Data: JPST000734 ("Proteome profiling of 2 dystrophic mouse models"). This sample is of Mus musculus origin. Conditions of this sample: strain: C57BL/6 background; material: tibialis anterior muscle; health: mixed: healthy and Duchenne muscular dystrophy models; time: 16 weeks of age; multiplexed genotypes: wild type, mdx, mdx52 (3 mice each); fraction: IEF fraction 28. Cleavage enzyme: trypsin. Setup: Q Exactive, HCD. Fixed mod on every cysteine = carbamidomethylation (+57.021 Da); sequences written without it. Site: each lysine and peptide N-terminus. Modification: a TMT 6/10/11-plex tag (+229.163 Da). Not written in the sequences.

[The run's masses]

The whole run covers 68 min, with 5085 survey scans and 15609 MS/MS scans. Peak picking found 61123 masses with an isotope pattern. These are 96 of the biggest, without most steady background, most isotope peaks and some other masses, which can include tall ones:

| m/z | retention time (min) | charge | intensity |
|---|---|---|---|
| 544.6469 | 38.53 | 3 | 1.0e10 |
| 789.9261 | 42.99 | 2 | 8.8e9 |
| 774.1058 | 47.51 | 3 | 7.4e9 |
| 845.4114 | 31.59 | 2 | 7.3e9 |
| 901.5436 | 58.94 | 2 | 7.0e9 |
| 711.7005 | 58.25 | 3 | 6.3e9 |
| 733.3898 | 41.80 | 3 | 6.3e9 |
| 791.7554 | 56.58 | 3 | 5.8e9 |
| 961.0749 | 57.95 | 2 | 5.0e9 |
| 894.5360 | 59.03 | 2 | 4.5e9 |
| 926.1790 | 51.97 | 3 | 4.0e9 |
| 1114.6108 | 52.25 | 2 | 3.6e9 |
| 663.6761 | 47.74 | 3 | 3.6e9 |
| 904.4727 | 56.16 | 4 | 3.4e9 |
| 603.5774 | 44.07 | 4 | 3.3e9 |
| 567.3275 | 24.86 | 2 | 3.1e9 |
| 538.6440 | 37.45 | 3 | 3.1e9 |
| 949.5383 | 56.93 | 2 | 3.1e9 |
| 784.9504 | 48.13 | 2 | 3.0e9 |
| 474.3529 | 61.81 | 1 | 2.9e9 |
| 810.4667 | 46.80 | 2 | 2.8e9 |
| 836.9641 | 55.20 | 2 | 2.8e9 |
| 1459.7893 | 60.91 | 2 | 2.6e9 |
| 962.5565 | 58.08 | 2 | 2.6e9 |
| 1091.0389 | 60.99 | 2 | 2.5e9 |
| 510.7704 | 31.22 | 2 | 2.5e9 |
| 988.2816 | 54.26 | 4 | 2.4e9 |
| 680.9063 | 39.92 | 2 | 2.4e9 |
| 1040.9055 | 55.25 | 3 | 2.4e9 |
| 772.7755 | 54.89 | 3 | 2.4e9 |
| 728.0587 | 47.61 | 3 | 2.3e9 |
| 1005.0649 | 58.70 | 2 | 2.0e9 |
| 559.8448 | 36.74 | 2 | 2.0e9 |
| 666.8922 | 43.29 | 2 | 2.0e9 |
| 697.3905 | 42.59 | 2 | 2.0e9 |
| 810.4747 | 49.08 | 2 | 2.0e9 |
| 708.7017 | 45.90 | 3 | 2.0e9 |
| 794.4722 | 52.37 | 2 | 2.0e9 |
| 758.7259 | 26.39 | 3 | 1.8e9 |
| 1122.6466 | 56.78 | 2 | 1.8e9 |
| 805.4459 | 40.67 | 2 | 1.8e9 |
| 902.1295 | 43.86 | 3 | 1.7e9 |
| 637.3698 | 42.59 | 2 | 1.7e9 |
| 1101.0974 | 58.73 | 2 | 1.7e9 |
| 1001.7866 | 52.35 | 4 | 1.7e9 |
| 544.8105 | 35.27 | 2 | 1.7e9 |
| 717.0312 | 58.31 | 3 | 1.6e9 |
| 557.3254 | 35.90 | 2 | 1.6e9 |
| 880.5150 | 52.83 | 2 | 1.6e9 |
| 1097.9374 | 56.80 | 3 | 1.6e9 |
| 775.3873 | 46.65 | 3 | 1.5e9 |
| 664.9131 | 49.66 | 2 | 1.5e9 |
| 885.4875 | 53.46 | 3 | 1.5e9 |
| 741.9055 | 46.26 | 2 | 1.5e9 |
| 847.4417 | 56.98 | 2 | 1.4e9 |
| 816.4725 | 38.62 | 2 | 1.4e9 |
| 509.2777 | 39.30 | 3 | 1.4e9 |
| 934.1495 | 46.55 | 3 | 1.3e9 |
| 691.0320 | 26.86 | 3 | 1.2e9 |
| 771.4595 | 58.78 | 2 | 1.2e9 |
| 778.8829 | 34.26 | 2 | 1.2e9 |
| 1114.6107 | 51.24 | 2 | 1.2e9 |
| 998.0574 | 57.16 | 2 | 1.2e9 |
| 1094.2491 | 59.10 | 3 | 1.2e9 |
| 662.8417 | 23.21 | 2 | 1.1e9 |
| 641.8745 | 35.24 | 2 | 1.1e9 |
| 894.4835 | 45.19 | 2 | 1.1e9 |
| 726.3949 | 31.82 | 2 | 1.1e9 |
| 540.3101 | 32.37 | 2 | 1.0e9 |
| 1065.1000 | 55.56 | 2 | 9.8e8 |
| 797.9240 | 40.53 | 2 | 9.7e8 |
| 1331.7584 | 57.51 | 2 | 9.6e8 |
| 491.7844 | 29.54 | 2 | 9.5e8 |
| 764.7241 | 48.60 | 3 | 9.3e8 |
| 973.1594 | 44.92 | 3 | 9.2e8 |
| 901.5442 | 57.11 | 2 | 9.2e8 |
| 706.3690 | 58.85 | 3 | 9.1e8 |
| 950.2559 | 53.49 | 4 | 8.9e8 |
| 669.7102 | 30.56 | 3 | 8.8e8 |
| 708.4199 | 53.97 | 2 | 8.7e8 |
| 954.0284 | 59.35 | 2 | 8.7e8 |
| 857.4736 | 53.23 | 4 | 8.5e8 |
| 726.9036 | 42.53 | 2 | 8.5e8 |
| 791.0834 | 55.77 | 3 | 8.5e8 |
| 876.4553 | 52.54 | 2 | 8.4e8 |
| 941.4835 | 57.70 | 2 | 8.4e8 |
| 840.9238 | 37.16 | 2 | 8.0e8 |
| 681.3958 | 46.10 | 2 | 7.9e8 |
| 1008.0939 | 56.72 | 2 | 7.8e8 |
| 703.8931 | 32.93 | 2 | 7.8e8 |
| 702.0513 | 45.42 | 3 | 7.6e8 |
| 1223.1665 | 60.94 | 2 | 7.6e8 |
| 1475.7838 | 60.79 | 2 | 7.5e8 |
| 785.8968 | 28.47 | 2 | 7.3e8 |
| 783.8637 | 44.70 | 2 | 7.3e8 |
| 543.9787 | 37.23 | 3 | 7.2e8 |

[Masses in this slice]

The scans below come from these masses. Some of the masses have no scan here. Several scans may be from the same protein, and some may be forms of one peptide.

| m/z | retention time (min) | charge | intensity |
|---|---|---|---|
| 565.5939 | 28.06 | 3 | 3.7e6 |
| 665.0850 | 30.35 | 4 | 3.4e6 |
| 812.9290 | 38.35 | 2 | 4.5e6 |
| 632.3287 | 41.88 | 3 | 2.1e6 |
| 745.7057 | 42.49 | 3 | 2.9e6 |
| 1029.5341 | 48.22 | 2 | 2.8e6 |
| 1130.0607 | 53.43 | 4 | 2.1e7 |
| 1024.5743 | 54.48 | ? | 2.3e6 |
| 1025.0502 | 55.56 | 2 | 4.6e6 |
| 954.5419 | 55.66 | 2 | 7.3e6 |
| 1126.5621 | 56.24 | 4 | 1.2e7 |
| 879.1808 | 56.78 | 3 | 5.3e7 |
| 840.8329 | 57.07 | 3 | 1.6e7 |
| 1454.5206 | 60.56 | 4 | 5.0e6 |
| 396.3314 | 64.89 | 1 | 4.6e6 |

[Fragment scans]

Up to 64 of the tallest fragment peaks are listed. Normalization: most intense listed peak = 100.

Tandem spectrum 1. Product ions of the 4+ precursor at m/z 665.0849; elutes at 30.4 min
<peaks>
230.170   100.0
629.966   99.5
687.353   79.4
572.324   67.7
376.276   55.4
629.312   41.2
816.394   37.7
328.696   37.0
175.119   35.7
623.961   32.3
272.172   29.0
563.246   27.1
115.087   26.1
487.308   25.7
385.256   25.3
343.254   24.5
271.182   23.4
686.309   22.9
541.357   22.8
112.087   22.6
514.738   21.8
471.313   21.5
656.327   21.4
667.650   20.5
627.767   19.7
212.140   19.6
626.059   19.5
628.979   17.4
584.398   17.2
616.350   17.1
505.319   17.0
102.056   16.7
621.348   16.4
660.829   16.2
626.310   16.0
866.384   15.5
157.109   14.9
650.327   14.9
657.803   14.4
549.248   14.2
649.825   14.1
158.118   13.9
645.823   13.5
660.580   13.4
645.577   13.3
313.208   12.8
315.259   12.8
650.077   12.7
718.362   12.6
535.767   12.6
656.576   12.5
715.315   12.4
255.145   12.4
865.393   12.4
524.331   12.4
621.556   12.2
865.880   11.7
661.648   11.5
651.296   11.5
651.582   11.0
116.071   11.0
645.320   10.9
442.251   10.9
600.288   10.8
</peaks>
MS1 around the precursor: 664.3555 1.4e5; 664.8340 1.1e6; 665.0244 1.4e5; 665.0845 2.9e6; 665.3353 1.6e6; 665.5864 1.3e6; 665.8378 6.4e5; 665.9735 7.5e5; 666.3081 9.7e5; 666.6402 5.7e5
Fragment ions:
175.12 y(1) +R
272.17 y(2) +P
385.26 y(3) +I
541.36 y(4) +R
271.18 y(4)++
328.70 y(5)++ +D
343.25 b(1) +L
572.32 b(4) +GGD
687.35 b(5) +D
816.39 b(6) +E
629.31 b(15)+++
667.65 b(16)+++ +D
157.11 y(1)-H2O
255.15 y(2)-NH3
524.33 y(4)-NH3
315.26 a(1)
660.58 precursor-NH3++++
102.06 immonium E
112.09 immonium R-NH3
230.17 tag ion
660.83 precursor-NH3++++ 13C
Top hit: LGGDDEERESSLRPDDDRIPR isolated at M+1
Conf.: 99%
From: Eukaryotic translation initiation factor 3 subunit A (Eif3a, P23116)

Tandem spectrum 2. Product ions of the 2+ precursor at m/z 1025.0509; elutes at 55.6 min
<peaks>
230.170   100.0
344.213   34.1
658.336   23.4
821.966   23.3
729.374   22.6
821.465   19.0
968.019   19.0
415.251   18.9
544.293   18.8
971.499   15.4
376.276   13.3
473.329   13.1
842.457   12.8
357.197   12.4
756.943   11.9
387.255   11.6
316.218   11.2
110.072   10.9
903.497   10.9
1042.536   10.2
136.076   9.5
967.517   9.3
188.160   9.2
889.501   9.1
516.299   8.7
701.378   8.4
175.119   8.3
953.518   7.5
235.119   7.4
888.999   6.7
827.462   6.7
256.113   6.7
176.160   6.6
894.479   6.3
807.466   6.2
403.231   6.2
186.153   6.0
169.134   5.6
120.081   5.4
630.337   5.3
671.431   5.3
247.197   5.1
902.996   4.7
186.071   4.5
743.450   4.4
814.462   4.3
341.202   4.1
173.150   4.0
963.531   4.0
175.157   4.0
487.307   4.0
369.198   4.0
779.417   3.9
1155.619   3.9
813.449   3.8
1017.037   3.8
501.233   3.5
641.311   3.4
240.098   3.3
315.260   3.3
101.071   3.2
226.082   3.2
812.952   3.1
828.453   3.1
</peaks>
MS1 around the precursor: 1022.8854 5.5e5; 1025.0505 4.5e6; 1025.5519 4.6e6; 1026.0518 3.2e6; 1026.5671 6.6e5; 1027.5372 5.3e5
Fragment ions:
894.48 y(5)
344.21 b(1) +N
415.25 b(2) +A
544.29 b(3) +E
658.34 b(4) +N
729.37 b(5) +A
842.46 b(6) +I
971.50 b(7) +E
1042.54 b(8) +A
1155.62 b(9) +L
756.94 b(10)++ +K
821.47 b(11)++ +E
903.00 b(12)++ +Y
967.52 b(13)++ +E
641.31 b(4)-NH3
812.95 b(11)-NH3++
316.22 a(1)
387.26 a(2)
516.30 a(3)
630.34 a(4)
701.38 a(5)
814.46 a(6)
671.43 int EALK
779.42 int KEYE
136.08 immonium Y
230.17 tag ion
813.45 b(11)-NH3++ 13C
821.97 b(11)++ 13C
968.02 b(13)++ 13C
Top hit: NAENAIEALKEYEP
Conf.: 99%
From: Sarcoplasmic/endoplasmic reticulum calcium ATPase 1 (Atp2a1, Q8R429) (or a close relative)

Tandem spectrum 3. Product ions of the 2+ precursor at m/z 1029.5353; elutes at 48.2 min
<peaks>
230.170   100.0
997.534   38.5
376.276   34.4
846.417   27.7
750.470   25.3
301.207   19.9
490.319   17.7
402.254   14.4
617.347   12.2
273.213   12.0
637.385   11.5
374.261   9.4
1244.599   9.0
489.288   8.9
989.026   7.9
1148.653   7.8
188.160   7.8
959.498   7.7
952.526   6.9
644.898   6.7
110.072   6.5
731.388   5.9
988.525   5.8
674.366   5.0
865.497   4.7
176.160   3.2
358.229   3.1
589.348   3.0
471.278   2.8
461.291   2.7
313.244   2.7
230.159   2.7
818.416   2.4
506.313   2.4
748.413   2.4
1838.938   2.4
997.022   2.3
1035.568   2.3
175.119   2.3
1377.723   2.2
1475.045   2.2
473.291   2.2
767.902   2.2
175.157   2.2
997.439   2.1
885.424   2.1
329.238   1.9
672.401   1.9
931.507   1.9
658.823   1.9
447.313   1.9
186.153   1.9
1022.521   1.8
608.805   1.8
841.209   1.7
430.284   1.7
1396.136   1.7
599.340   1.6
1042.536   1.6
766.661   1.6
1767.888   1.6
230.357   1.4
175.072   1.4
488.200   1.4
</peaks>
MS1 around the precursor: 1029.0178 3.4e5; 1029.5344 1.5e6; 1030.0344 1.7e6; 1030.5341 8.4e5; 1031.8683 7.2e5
Fragment ions:
376.28 y(1) +K
490.32 y(2) +N
637.39 y(3) +F
750.47 y(4) +L
865.50 y(5) +D
952.53 y(6) +S
301.21 b(1) +A
402.25 b(2) +T
489.29 b(3) +S
617.35 b(4) +Q
674.37 b(5) +G
731.39 b(6) +G
846.42 b(7) +D
959.50 b(8) +L
473.29 y(2)-NH3
1035.57 y(7)-CH4SO
1148.65 y(8)-CH4SO
1377.72 y(11)-CH4SO
471.28 b(3)-H2O
599.34 b(4)-H2O
1042.54 b(9)-CH4SO
1244.60 b(11)-CH4SO
273.21 a(1)
374.26 a(2)
461.29 a(3)
589.35 a(4)
818.42 a(7)
931.51 a(8)
997.53 precursor-CH4SO++
230.17 tag ion
Top hit: ATSQGGDLM[+15.9949]SDLFNK
Conf.: 99%
From: WASH complex subunit 1 (Washc1, Q8VDD8)

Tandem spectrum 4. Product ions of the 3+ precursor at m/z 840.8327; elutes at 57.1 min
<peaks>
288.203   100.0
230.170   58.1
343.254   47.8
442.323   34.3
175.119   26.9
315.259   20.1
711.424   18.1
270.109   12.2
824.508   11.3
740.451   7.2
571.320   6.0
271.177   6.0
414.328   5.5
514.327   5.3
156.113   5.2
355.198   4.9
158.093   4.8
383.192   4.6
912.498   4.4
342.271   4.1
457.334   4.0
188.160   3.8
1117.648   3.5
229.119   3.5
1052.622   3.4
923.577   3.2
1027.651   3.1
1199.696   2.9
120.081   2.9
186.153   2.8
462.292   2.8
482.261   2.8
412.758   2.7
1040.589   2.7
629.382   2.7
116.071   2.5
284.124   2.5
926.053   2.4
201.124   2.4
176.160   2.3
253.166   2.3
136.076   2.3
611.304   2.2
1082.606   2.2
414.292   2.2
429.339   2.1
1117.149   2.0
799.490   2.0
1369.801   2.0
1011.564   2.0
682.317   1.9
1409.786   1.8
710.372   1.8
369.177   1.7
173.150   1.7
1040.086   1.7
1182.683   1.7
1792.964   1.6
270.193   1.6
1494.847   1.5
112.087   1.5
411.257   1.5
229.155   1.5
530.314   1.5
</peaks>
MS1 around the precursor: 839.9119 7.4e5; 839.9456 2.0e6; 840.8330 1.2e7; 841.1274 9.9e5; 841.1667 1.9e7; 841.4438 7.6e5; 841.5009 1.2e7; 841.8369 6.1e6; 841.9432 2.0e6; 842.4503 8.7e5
Fragment ions:
175.12 y(1) +R
288.20 y(2) +I
571.32 y(5) +PAD
1027.65 y(7) +KV
514.33 y(7)++
1199.70 y(9) +GD
1369.80 y(11) +AV
1040.09 y(18)++
343.25 b(1) +I
442.32 b(2) +V
711.42 b(5) +PGD
824.51 b(6) +I
923.58 b(7) +V
1052.62 b(8) +E
926.05 b(14)++
1117.15 b(18)++
158.09 y(1)-NH3
270.19 y(2)-H2O
271.18 y(2)-NH3
315.26 a(1)
414.33 a(2)
201.12 int DI-CO
229.12 int DI
270.11 int PGD
284.12 int PAD
369.18 int VPGD
383.19 int PGDI
429.34 int KV-CO
457.33 int KV
482.26 int PGDIV
530.31 int GDK
611.30 int PGDIVE
629.38 int VGDK
112.09 immonium R-NH3
230.17 tag ion
1040.59 y(18)++ 13C
1117.65 b(18)++ 13C
Top hit: IVPGDIVEVAVGDKVPADIR
Conf.: 70%
Lower-ranked matches: IVPGDIVEVAVGDKVPADLR 30%
From: Sarcoplasmic/endoplasmic reticulum calcium ATPase 1 (Atp2a1, Q8R429) (or a close relative)

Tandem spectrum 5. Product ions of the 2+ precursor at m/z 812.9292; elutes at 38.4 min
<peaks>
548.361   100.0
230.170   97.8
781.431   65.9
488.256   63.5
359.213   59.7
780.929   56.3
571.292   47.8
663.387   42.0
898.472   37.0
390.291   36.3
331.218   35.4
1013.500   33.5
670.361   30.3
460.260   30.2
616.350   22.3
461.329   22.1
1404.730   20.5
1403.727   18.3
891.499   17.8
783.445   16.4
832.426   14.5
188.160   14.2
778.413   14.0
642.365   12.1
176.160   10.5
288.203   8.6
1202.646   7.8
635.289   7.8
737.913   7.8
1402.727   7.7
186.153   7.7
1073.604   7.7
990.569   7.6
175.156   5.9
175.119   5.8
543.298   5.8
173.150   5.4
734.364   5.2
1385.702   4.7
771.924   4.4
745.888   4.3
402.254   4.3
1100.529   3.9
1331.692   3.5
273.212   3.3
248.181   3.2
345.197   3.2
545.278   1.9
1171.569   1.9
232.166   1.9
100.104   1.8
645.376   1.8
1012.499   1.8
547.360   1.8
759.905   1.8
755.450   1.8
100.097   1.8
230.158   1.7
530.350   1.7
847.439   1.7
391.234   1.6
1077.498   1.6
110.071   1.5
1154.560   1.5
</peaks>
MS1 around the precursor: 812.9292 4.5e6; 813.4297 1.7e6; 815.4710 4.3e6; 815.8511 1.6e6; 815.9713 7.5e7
Fragment ions: none made
Top hit: unidentified

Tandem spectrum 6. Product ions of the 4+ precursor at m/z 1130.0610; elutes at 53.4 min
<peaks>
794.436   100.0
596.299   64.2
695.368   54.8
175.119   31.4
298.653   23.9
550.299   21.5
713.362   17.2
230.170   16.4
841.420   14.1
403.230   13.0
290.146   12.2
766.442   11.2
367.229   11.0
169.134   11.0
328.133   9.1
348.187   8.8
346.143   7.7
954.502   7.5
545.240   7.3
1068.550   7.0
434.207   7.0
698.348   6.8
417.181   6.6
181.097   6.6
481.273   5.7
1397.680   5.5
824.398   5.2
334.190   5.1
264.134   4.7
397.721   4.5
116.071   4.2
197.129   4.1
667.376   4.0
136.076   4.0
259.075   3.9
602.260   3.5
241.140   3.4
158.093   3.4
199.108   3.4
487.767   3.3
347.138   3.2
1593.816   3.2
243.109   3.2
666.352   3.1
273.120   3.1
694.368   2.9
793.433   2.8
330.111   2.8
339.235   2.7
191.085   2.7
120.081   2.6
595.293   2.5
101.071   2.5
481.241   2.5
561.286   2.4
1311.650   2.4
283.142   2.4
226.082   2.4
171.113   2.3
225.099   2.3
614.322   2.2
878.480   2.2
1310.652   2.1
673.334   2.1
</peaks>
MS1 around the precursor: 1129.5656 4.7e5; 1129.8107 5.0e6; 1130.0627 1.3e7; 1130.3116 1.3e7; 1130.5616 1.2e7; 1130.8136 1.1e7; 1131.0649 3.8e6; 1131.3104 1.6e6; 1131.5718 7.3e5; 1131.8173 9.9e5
Fragment ions:
175.12 y(1) +R
290.15 y(2) +D
403.23 y(3) +L
550.30 y(4) +F
713.36 y(5) +Y
841.42 y(6) +Q
954.50 y(7) +I
1068.55 y(8) +N
1310.65 y(10) +NQ
1397.68 y(11) +S
1593.82 y(13) +PV
367.23 b(1) +H
481.27 b(2) +N
241.14 b(2)++
596.30 b(3) +D
298.65 b(3)++
695.37 b(4) +V
348.19 b(4)++
794.44 b(5) +V
397.72 b(5)++
698.35 b(11)++
158.09 y(1)-NH3
273.12 y(2)-NH3
824.40 y(6)-NH3
487.77 b(7)-H2O++
561.29 b(8)-H2O++
339.24 a(1)
667.38 a(4)
766.44 a(5)
169.13 int VP-CO
171.11 int PT-CO
181.10 int PT-H2O
197.13 int VP
199.11 int PT
243.11 int NQ
328.13 int PTM[+15.9949]-H2O
346.14 int PTM[+15.9949]
347.14 int M[+15.9949]AQ
417.18 int PTM[+15.9949]A
545.24 int PTM[+15.9949]AQ
602.26 int PTM[+15.9949]AQG
101.07 immonium Q
120.08 immonium F
136.08 immonium Y
230.17 tag ion
1311.65 y(10) 13C
Top hit: HNDVVPTM[+15.9949]AQGVLEYKDTYGDDPVSNQNIQYFLDR isolated at M+1
Conf.: 90%
Lower-ranked matches: HNDVVP[+15.9949]TMAQGVLEYKDTYGDDPVSNQNIQYFLDR isolated at M+1 5%
From: [Pyruvate dehydrogenase (acetyl-transferring)] kinase isozyme 2, mitochondrial (Pdk2, Q9JK42)

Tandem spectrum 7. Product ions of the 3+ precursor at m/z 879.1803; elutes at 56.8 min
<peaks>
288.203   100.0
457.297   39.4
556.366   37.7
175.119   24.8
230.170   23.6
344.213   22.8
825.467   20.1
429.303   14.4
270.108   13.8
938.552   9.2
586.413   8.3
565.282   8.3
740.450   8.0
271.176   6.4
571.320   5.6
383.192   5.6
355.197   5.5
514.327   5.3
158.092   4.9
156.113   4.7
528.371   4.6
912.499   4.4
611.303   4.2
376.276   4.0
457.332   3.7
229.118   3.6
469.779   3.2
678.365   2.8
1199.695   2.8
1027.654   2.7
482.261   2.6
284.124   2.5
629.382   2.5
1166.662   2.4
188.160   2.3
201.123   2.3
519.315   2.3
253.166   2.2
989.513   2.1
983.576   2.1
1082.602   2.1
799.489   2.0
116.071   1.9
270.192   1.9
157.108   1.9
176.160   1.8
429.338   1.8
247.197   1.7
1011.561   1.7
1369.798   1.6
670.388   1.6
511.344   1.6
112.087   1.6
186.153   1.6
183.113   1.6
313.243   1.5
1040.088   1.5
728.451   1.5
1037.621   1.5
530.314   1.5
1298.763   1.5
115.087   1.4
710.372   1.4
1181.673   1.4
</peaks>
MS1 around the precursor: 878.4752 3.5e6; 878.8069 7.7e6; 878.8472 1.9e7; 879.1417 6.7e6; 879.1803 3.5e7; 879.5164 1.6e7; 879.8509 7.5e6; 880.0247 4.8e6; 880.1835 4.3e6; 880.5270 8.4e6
Fragment ions:
175.12 y(1) +R
288.20 y(2) +I
571.32 y(5) +PAD
670.39 y(6) +V
1027.65 y(7) +K
514.33 y(7)++
1199.70 y(9) +GD
1298.76 y(10) +V
1369.80 y(11) +A
1040.09 y(18)++
983.58 b(15)++
157.11 y(1)-H2O
158.09 y(1)-NH3
270.19 y(2)-H2O
271.18 y(2)-NH3
1181.67 y(9)-H2O
270.11 int PGD
284.12 int PAD
383.19 int PGDI
482.26 int PGDIV
530.31 int GDK
611.30 int PGDIVE
629.38 int VGDK
112.09 immonium R-NH3
230.17 tag ion
Top hit: DIVPGDIVEVAVGDKVPADIR
Conf.: 65%
Lower-ranked matches: DIVPGDIVEVAVGDKVPADLR 25%
From: Sarcoplasmic/endoplasmic reticulum calcium ATPase 1 (Atp2a1, Q8R429) (or a close relative)

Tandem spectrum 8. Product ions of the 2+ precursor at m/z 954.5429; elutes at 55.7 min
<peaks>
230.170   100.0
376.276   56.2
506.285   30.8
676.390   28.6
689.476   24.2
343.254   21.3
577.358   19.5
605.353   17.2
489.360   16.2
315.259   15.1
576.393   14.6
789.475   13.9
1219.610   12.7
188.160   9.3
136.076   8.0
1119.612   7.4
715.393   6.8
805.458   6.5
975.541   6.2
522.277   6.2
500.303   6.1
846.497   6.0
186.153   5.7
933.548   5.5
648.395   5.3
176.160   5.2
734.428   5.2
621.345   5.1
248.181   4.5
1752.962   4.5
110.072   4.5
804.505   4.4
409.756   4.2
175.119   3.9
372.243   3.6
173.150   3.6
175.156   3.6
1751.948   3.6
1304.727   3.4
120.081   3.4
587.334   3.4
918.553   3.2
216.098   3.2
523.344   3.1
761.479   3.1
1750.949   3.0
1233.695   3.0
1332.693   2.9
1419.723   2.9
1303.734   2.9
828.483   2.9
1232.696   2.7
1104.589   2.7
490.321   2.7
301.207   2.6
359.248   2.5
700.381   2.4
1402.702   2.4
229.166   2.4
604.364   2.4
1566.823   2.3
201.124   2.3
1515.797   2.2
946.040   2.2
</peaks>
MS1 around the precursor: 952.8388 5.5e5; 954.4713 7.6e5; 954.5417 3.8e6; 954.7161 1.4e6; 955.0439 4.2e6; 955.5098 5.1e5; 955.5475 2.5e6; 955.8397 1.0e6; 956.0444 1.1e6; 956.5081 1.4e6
Fragment ions:
376.28 y(1) +K
489.36 y(2) +I
576.39 y(3) +S
689.48 y(4) +L
804.51 y(5) +D
933.55 y(6) +E
1119.61 y(8) +GE
1232.70 y(9) +L
1303.73 y(10) +A
343.25 b(1) +I
506.29 b(2) +M[+31.9898]
605.35 b(3) +V
676.39 b(4) +A
789.48 b(5) +L
846.50 b(6) +G
975.54 b(7) +E
1104.59 b(8) +E
1219.61 b(9) +D
1332.69 b(10) +L
1419.72 b(11) +S
359.25 y(1)-NH3
828.48 b(6)-H2O
315.26 a(1)
577.36 a(3)
648.40 a(4)
761.48 a(5)
201.12 int LS
230.17 tag ion
1233.70 y(9) 13C
1304.73 y(10) 13C
Top hit: IM[+31.9898]VALGEEDLSIK
Conf.: 90%
From: [Pyruvate dehydrogenase (acetyl-transferring)] kinase isozyme 2, mitochondrial (Pdk2, Q9JK42)

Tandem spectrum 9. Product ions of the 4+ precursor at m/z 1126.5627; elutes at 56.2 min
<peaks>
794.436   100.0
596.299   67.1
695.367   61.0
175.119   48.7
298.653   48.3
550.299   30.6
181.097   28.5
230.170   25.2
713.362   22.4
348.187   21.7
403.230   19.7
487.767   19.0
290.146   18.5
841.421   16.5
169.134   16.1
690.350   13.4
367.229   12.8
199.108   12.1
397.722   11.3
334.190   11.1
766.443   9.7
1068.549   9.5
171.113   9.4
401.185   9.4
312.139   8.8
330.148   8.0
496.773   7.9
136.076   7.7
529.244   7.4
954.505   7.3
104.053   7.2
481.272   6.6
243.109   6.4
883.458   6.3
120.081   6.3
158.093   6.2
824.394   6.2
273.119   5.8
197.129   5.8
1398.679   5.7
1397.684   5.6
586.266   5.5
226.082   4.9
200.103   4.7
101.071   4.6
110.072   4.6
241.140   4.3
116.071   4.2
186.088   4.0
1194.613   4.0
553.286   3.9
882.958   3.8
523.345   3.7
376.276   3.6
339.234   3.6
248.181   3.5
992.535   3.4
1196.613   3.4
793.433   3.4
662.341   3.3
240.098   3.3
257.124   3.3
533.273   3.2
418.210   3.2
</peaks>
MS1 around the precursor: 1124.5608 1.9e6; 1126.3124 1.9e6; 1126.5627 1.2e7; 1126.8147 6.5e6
Fragment ions:
175.12 y(1) +R
290.15 y(2) +D
403.23 y(3) +L
550.30 y(4) +F
713.36 y(5) +Y
841.42 y(6) +Q
954.51 y(7) +I
1068.55 y(8) +N
1196.61 y(9) +Q
1397.68 y(11) +SN
367.23 b(1) +H
481.27 b(2) +N
241.14 b(2)++
596.30 b(3) +D
298.65 b(3)++
695.37 b(4) +V
348.19 b(4)++
794.44 b(5) +V
397.72 b(5)++
992.54 b(7) +PT
496.77 b(7)++
1194.61 b(9) +MA
690.35 b(11)++ +QG
158.09 y(1)-NH3
273.12 y(2)-NH3
533.27 y(4)-NH3
824.39 y(6)-NH3
487.77 b(7)-H2O++
553.29 b(8)-H2O++
339.23 a(1)
766.44 a(5)
169.13 int VP-CO
171.11 int PT-CO
181.10 int PT-H2O
186.09 int QG
197.13 int VP
199.11 int PT
200.10 int AQ
243.11 int NQ
257.12 int AQG
312.14 int PTM-H2O
330.15 int PTM
401.19 int PTMA
529.24 int PTMAQ
586.27 int PTMAQG
101.07 immonium Q
104.05 immonium M
110.07 immonium H
120.08 immonium F
136.08 immonium Y
230.17 tag ion
1398.68 y(11) 13C
Top hit: HNDVVPTMAQGVLEYKDTYGDDPVSNQNIQYFLDR isolated at M+3
Conf.: 95%
From: [Pyruvate dehydrogenase (acetyl-transferring)] kinase isozyme 2, mitochondrial (Pdk2, Q9JK42)

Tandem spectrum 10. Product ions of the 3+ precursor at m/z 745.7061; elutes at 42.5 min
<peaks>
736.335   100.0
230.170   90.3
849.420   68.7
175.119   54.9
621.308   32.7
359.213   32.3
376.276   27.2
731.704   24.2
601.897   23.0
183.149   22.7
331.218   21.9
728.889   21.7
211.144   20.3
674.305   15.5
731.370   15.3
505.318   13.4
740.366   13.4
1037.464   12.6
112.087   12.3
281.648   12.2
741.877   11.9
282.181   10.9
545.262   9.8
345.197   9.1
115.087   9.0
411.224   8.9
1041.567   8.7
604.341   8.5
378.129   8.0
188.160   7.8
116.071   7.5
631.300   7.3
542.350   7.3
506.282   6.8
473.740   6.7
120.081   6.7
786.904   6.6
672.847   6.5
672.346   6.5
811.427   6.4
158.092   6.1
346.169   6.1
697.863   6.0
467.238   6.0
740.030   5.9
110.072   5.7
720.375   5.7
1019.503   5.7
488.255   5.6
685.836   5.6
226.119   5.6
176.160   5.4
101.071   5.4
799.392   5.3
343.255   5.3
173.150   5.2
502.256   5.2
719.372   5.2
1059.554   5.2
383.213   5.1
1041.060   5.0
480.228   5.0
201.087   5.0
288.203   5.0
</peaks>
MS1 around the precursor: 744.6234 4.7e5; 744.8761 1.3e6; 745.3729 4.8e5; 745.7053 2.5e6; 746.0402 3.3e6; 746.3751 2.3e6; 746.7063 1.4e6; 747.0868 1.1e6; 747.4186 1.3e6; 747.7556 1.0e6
Fragment ions:
175.12 y(1) +R
331.22 y(2) +R
281.65 y(4)++ +AC
346.17 y(5)++ +E
359.21 b(1) +E
506.28 b(2) +F
621.31 b(3) +D
736.34 b(4) +D
849.42 b(5) +L
1059.55 b(7) +PL
158.09 y(1)-NH3
545.26 y(4)-NH3
674.31 y(5)-NH3
480.23 y(7)-NH3++
741.88 y(12)-NH3++
799.39 y(13)-NH3++
740.03 precursor-NH3+++
183.15 int LP-CO
201.09 int AE
211.14 int LP
282.18 int PLA
378.13 int FDD
411.22 int PLAE
112.09 immonium R-NH3
120.08 immonium F
230.17 tag ion
740.37 precursor-NH3+++ 13C
Top hit: EFDDLPLAEQ[+0.9840]REACRR
Conf.: 85%
Lower-ranked matches: EFDDLPLAEQREACRR isolated at M+1 5%
From: Sarcoplasmic/endoplasmic reticulum calcium ATPase 1 (Atp2a1, Q8R429)

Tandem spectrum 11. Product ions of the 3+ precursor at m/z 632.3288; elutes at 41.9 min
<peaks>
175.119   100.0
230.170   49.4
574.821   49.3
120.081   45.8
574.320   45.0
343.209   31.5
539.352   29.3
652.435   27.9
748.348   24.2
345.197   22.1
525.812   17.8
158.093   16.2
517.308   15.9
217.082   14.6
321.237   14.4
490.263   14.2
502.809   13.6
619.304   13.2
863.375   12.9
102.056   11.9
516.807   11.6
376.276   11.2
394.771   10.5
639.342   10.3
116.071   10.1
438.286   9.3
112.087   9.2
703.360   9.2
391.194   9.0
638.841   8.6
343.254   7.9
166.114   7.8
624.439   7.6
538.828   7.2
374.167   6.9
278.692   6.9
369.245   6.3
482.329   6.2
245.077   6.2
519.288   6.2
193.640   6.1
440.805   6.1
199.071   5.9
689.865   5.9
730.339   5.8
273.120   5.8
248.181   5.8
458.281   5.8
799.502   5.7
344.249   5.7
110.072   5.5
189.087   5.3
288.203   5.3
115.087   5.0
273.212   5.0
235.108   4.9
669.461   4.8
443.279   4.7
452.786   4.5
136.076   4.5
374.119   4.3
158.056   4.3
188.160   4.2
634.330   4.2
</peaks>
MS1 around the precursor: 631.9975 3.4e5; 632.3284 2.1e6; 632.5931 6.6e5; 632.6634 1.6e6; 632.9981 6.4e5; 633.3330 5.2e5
Fragment ions:
175.12 y(1) +R
391.19 y(3) +TD
490.26 y(4) +V
619.30 y(5) +E
748.35 y(6) +E
863.38 y(7) +N[+0.9840]
193.64 b(1)++ +R
278.69 b(3)++ +IG
669.46 b(4) +I
516.81 b(7)++ +FSE
574.32 b(8)++ +N[+0.9840]
638.84 b(9)++ +E
703.36 b(10)++ +E
158.09 y(1)-NH3
273.12 y(2)-NH3
374.17 y(3)-NH3
730.34 y(6)-H2O
482.33 b(2)-NH3
539.35 b(3)-NH3
652.44 b(4)-NH3
799.50 b(5)-NH3
443.28 b(6)-H2O++
189.09 int SE-CO
199.07 int SE-H2O
217.08 int SE
235.11 int FS
245.08 int EN[+0.9840]
374.12 int EN[+0.9840]E
102.06 immonium E
112.09 immonium R-NH3
120.08 immonium F
230.17 tag ion
574.82 b(8)++ 13C
639.34 b(9)++ 13C
Top hit: RIGIFSEN[+0.9840]EEVTDR
Conf.: 99%
From: Sarcoplasmic/endoplasmic reticulum calcium ATPase 1 (Atp2a1, Q8R429)

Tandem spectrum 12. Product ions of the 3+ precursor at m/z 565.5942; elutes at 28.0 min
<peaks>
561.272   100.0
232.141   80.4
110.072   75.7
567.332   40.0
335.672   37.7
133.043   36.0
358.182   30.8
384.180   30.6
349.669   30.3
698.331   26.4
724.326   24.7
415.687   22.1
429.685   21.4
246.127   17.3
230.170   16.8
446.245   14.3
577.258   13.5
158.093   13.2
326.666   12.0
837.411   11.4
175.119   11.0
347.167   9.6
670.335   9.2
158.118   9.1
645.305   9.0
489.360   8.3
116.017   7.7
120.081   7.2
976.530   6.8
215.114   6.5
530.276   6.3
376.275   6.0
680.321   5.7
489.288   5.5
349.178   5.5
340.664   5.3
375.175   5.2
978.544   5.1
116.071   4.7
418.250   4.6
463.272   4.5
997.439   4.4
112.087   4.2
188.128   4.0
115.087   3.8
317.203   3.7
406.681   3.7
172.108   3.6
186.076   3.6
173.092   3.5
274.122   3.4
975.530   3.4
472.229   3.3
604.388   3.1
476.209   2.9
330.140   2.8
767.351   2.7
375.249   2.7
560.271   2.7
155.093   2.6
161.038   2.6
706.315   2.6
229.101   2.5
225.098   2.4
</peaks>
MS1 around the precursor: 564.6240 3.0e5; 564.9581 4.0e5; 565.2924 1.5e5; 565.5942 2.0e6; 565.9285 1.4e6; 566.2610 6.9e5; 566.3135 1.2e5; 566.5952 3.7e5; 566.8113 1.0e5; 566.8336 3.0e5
Fragment ions:
175.12 y(1) +R
232.14 y(2) +G
347.17 y(3) +D
476.21 y(4) +E
577.26 y(5) +T
724.33 y(6) +F
837.41 y(7) +I
997.44 y(8) +C
317.20 b(1) +S
446.25 b(2) +E
561.27 b(3) +D
698.33 b(4) +H
349.67 b(4)++
429.69 b(5)++ +C
158.09 y(1)-NH3
215.11 y(2)-NH3
330.14 y(3)-NH3
706.32 y(6)-H2O
680.32 b(4)-H2O
340.66 b(4)-H2O++
418.25 a(2)
670.34 a(4)
246.13 int CI-CO
274.12 int CI
110.07 immonium H
112.09 immonium R-NH3
120.08 immonium F
133.04 immonium C(cam)
230.17 tag ion
Top hit: SEDHCIFTEDGR
Conf.: 99%
From: Pyridine nucleotide-disulfide oxidoreductase domain-containing protein 1 (Pyroxd1, Q3TMV7)

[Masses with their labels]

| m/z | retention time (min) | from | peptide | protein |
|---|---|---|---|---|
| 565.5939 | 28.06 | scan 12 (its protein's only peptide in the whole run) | SEDHCIFTEDGR | Pyroxd1 (rests on one peptide) |
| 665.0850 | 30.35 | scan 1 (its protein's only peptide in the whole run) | LGGDDEERESSLRPDDDRIPR isolated at M+1 | Eif3a (rests on one peptide) |
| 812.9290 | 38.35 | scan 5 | unknown | - |
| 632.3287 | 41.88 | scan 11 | RIGIFSEN[+0.9840]EEVTDR | Atp2a1 |
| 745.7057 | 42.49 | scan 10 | EFDDLPLAEQ[+0.9840]REACRR | Atp2a1 |
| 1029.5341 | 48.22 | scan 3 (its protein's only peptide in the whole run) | ATSQGGDLM[+15.9949]SDLFNK | Washc1 (rests on one peptide) |
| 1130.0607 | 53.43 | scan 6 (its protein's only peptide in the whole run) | HNDVVPTM[+15.9949]AQGVLEYKDTYGDDPVSNQNIQYFLDR isolated at M+1 (site uncertain) | Pdk2 (rests on one peptide) |
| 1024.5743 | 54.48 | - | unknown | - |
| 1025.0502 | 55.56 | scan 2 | NAENAIEALKEYEP | Atp2a1 (or a close relative) |
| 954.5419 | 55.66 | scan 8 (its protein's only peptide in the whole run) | IM[+31.9898]VALGEEDLSIK | Pdk2 (rests on one peptide) |
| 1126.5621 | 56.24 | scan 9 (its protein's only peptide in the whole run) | HNDVVPTMAQGVLEYKDTYGDDPVSNQNIQYFLDR isolated at M+3 | Pdk2 (rests on one peptide) |
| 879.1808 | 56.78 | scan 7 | DIVPGDIVEVAVGDKVPADIR (I or L uncertain) | Atp2a1 (or a close relative) |
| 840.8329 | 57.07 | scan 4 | IVPGDIVEVAVGDKVPADIR (I or L uncertain) | Atp2a1 (or a close relative) |
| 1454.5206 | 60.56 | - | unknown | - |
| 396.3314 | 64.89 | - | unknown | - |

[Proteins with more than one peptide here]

- Scans 2, 4, 7, 10 and 11: 5 peptides of Sarcoplasmic/endoplasmic reticulum calcium ATPase 1 (Atp2a1, Q8R429). These scans cover residues 111-124, 144-164, 638-651 and 657-672 of its 994 residues. 3 of the peptides could also come from a close relative.
- Scans 6, 8 and 9: 2 peptides of [Pyruvate dehydrogenase (acetyl-transferring)] kinase isozyme 2, mitochondrial (Pdk2, Q9JK42). These scans cover residues 123-157 and 275-287 of its 407 residues.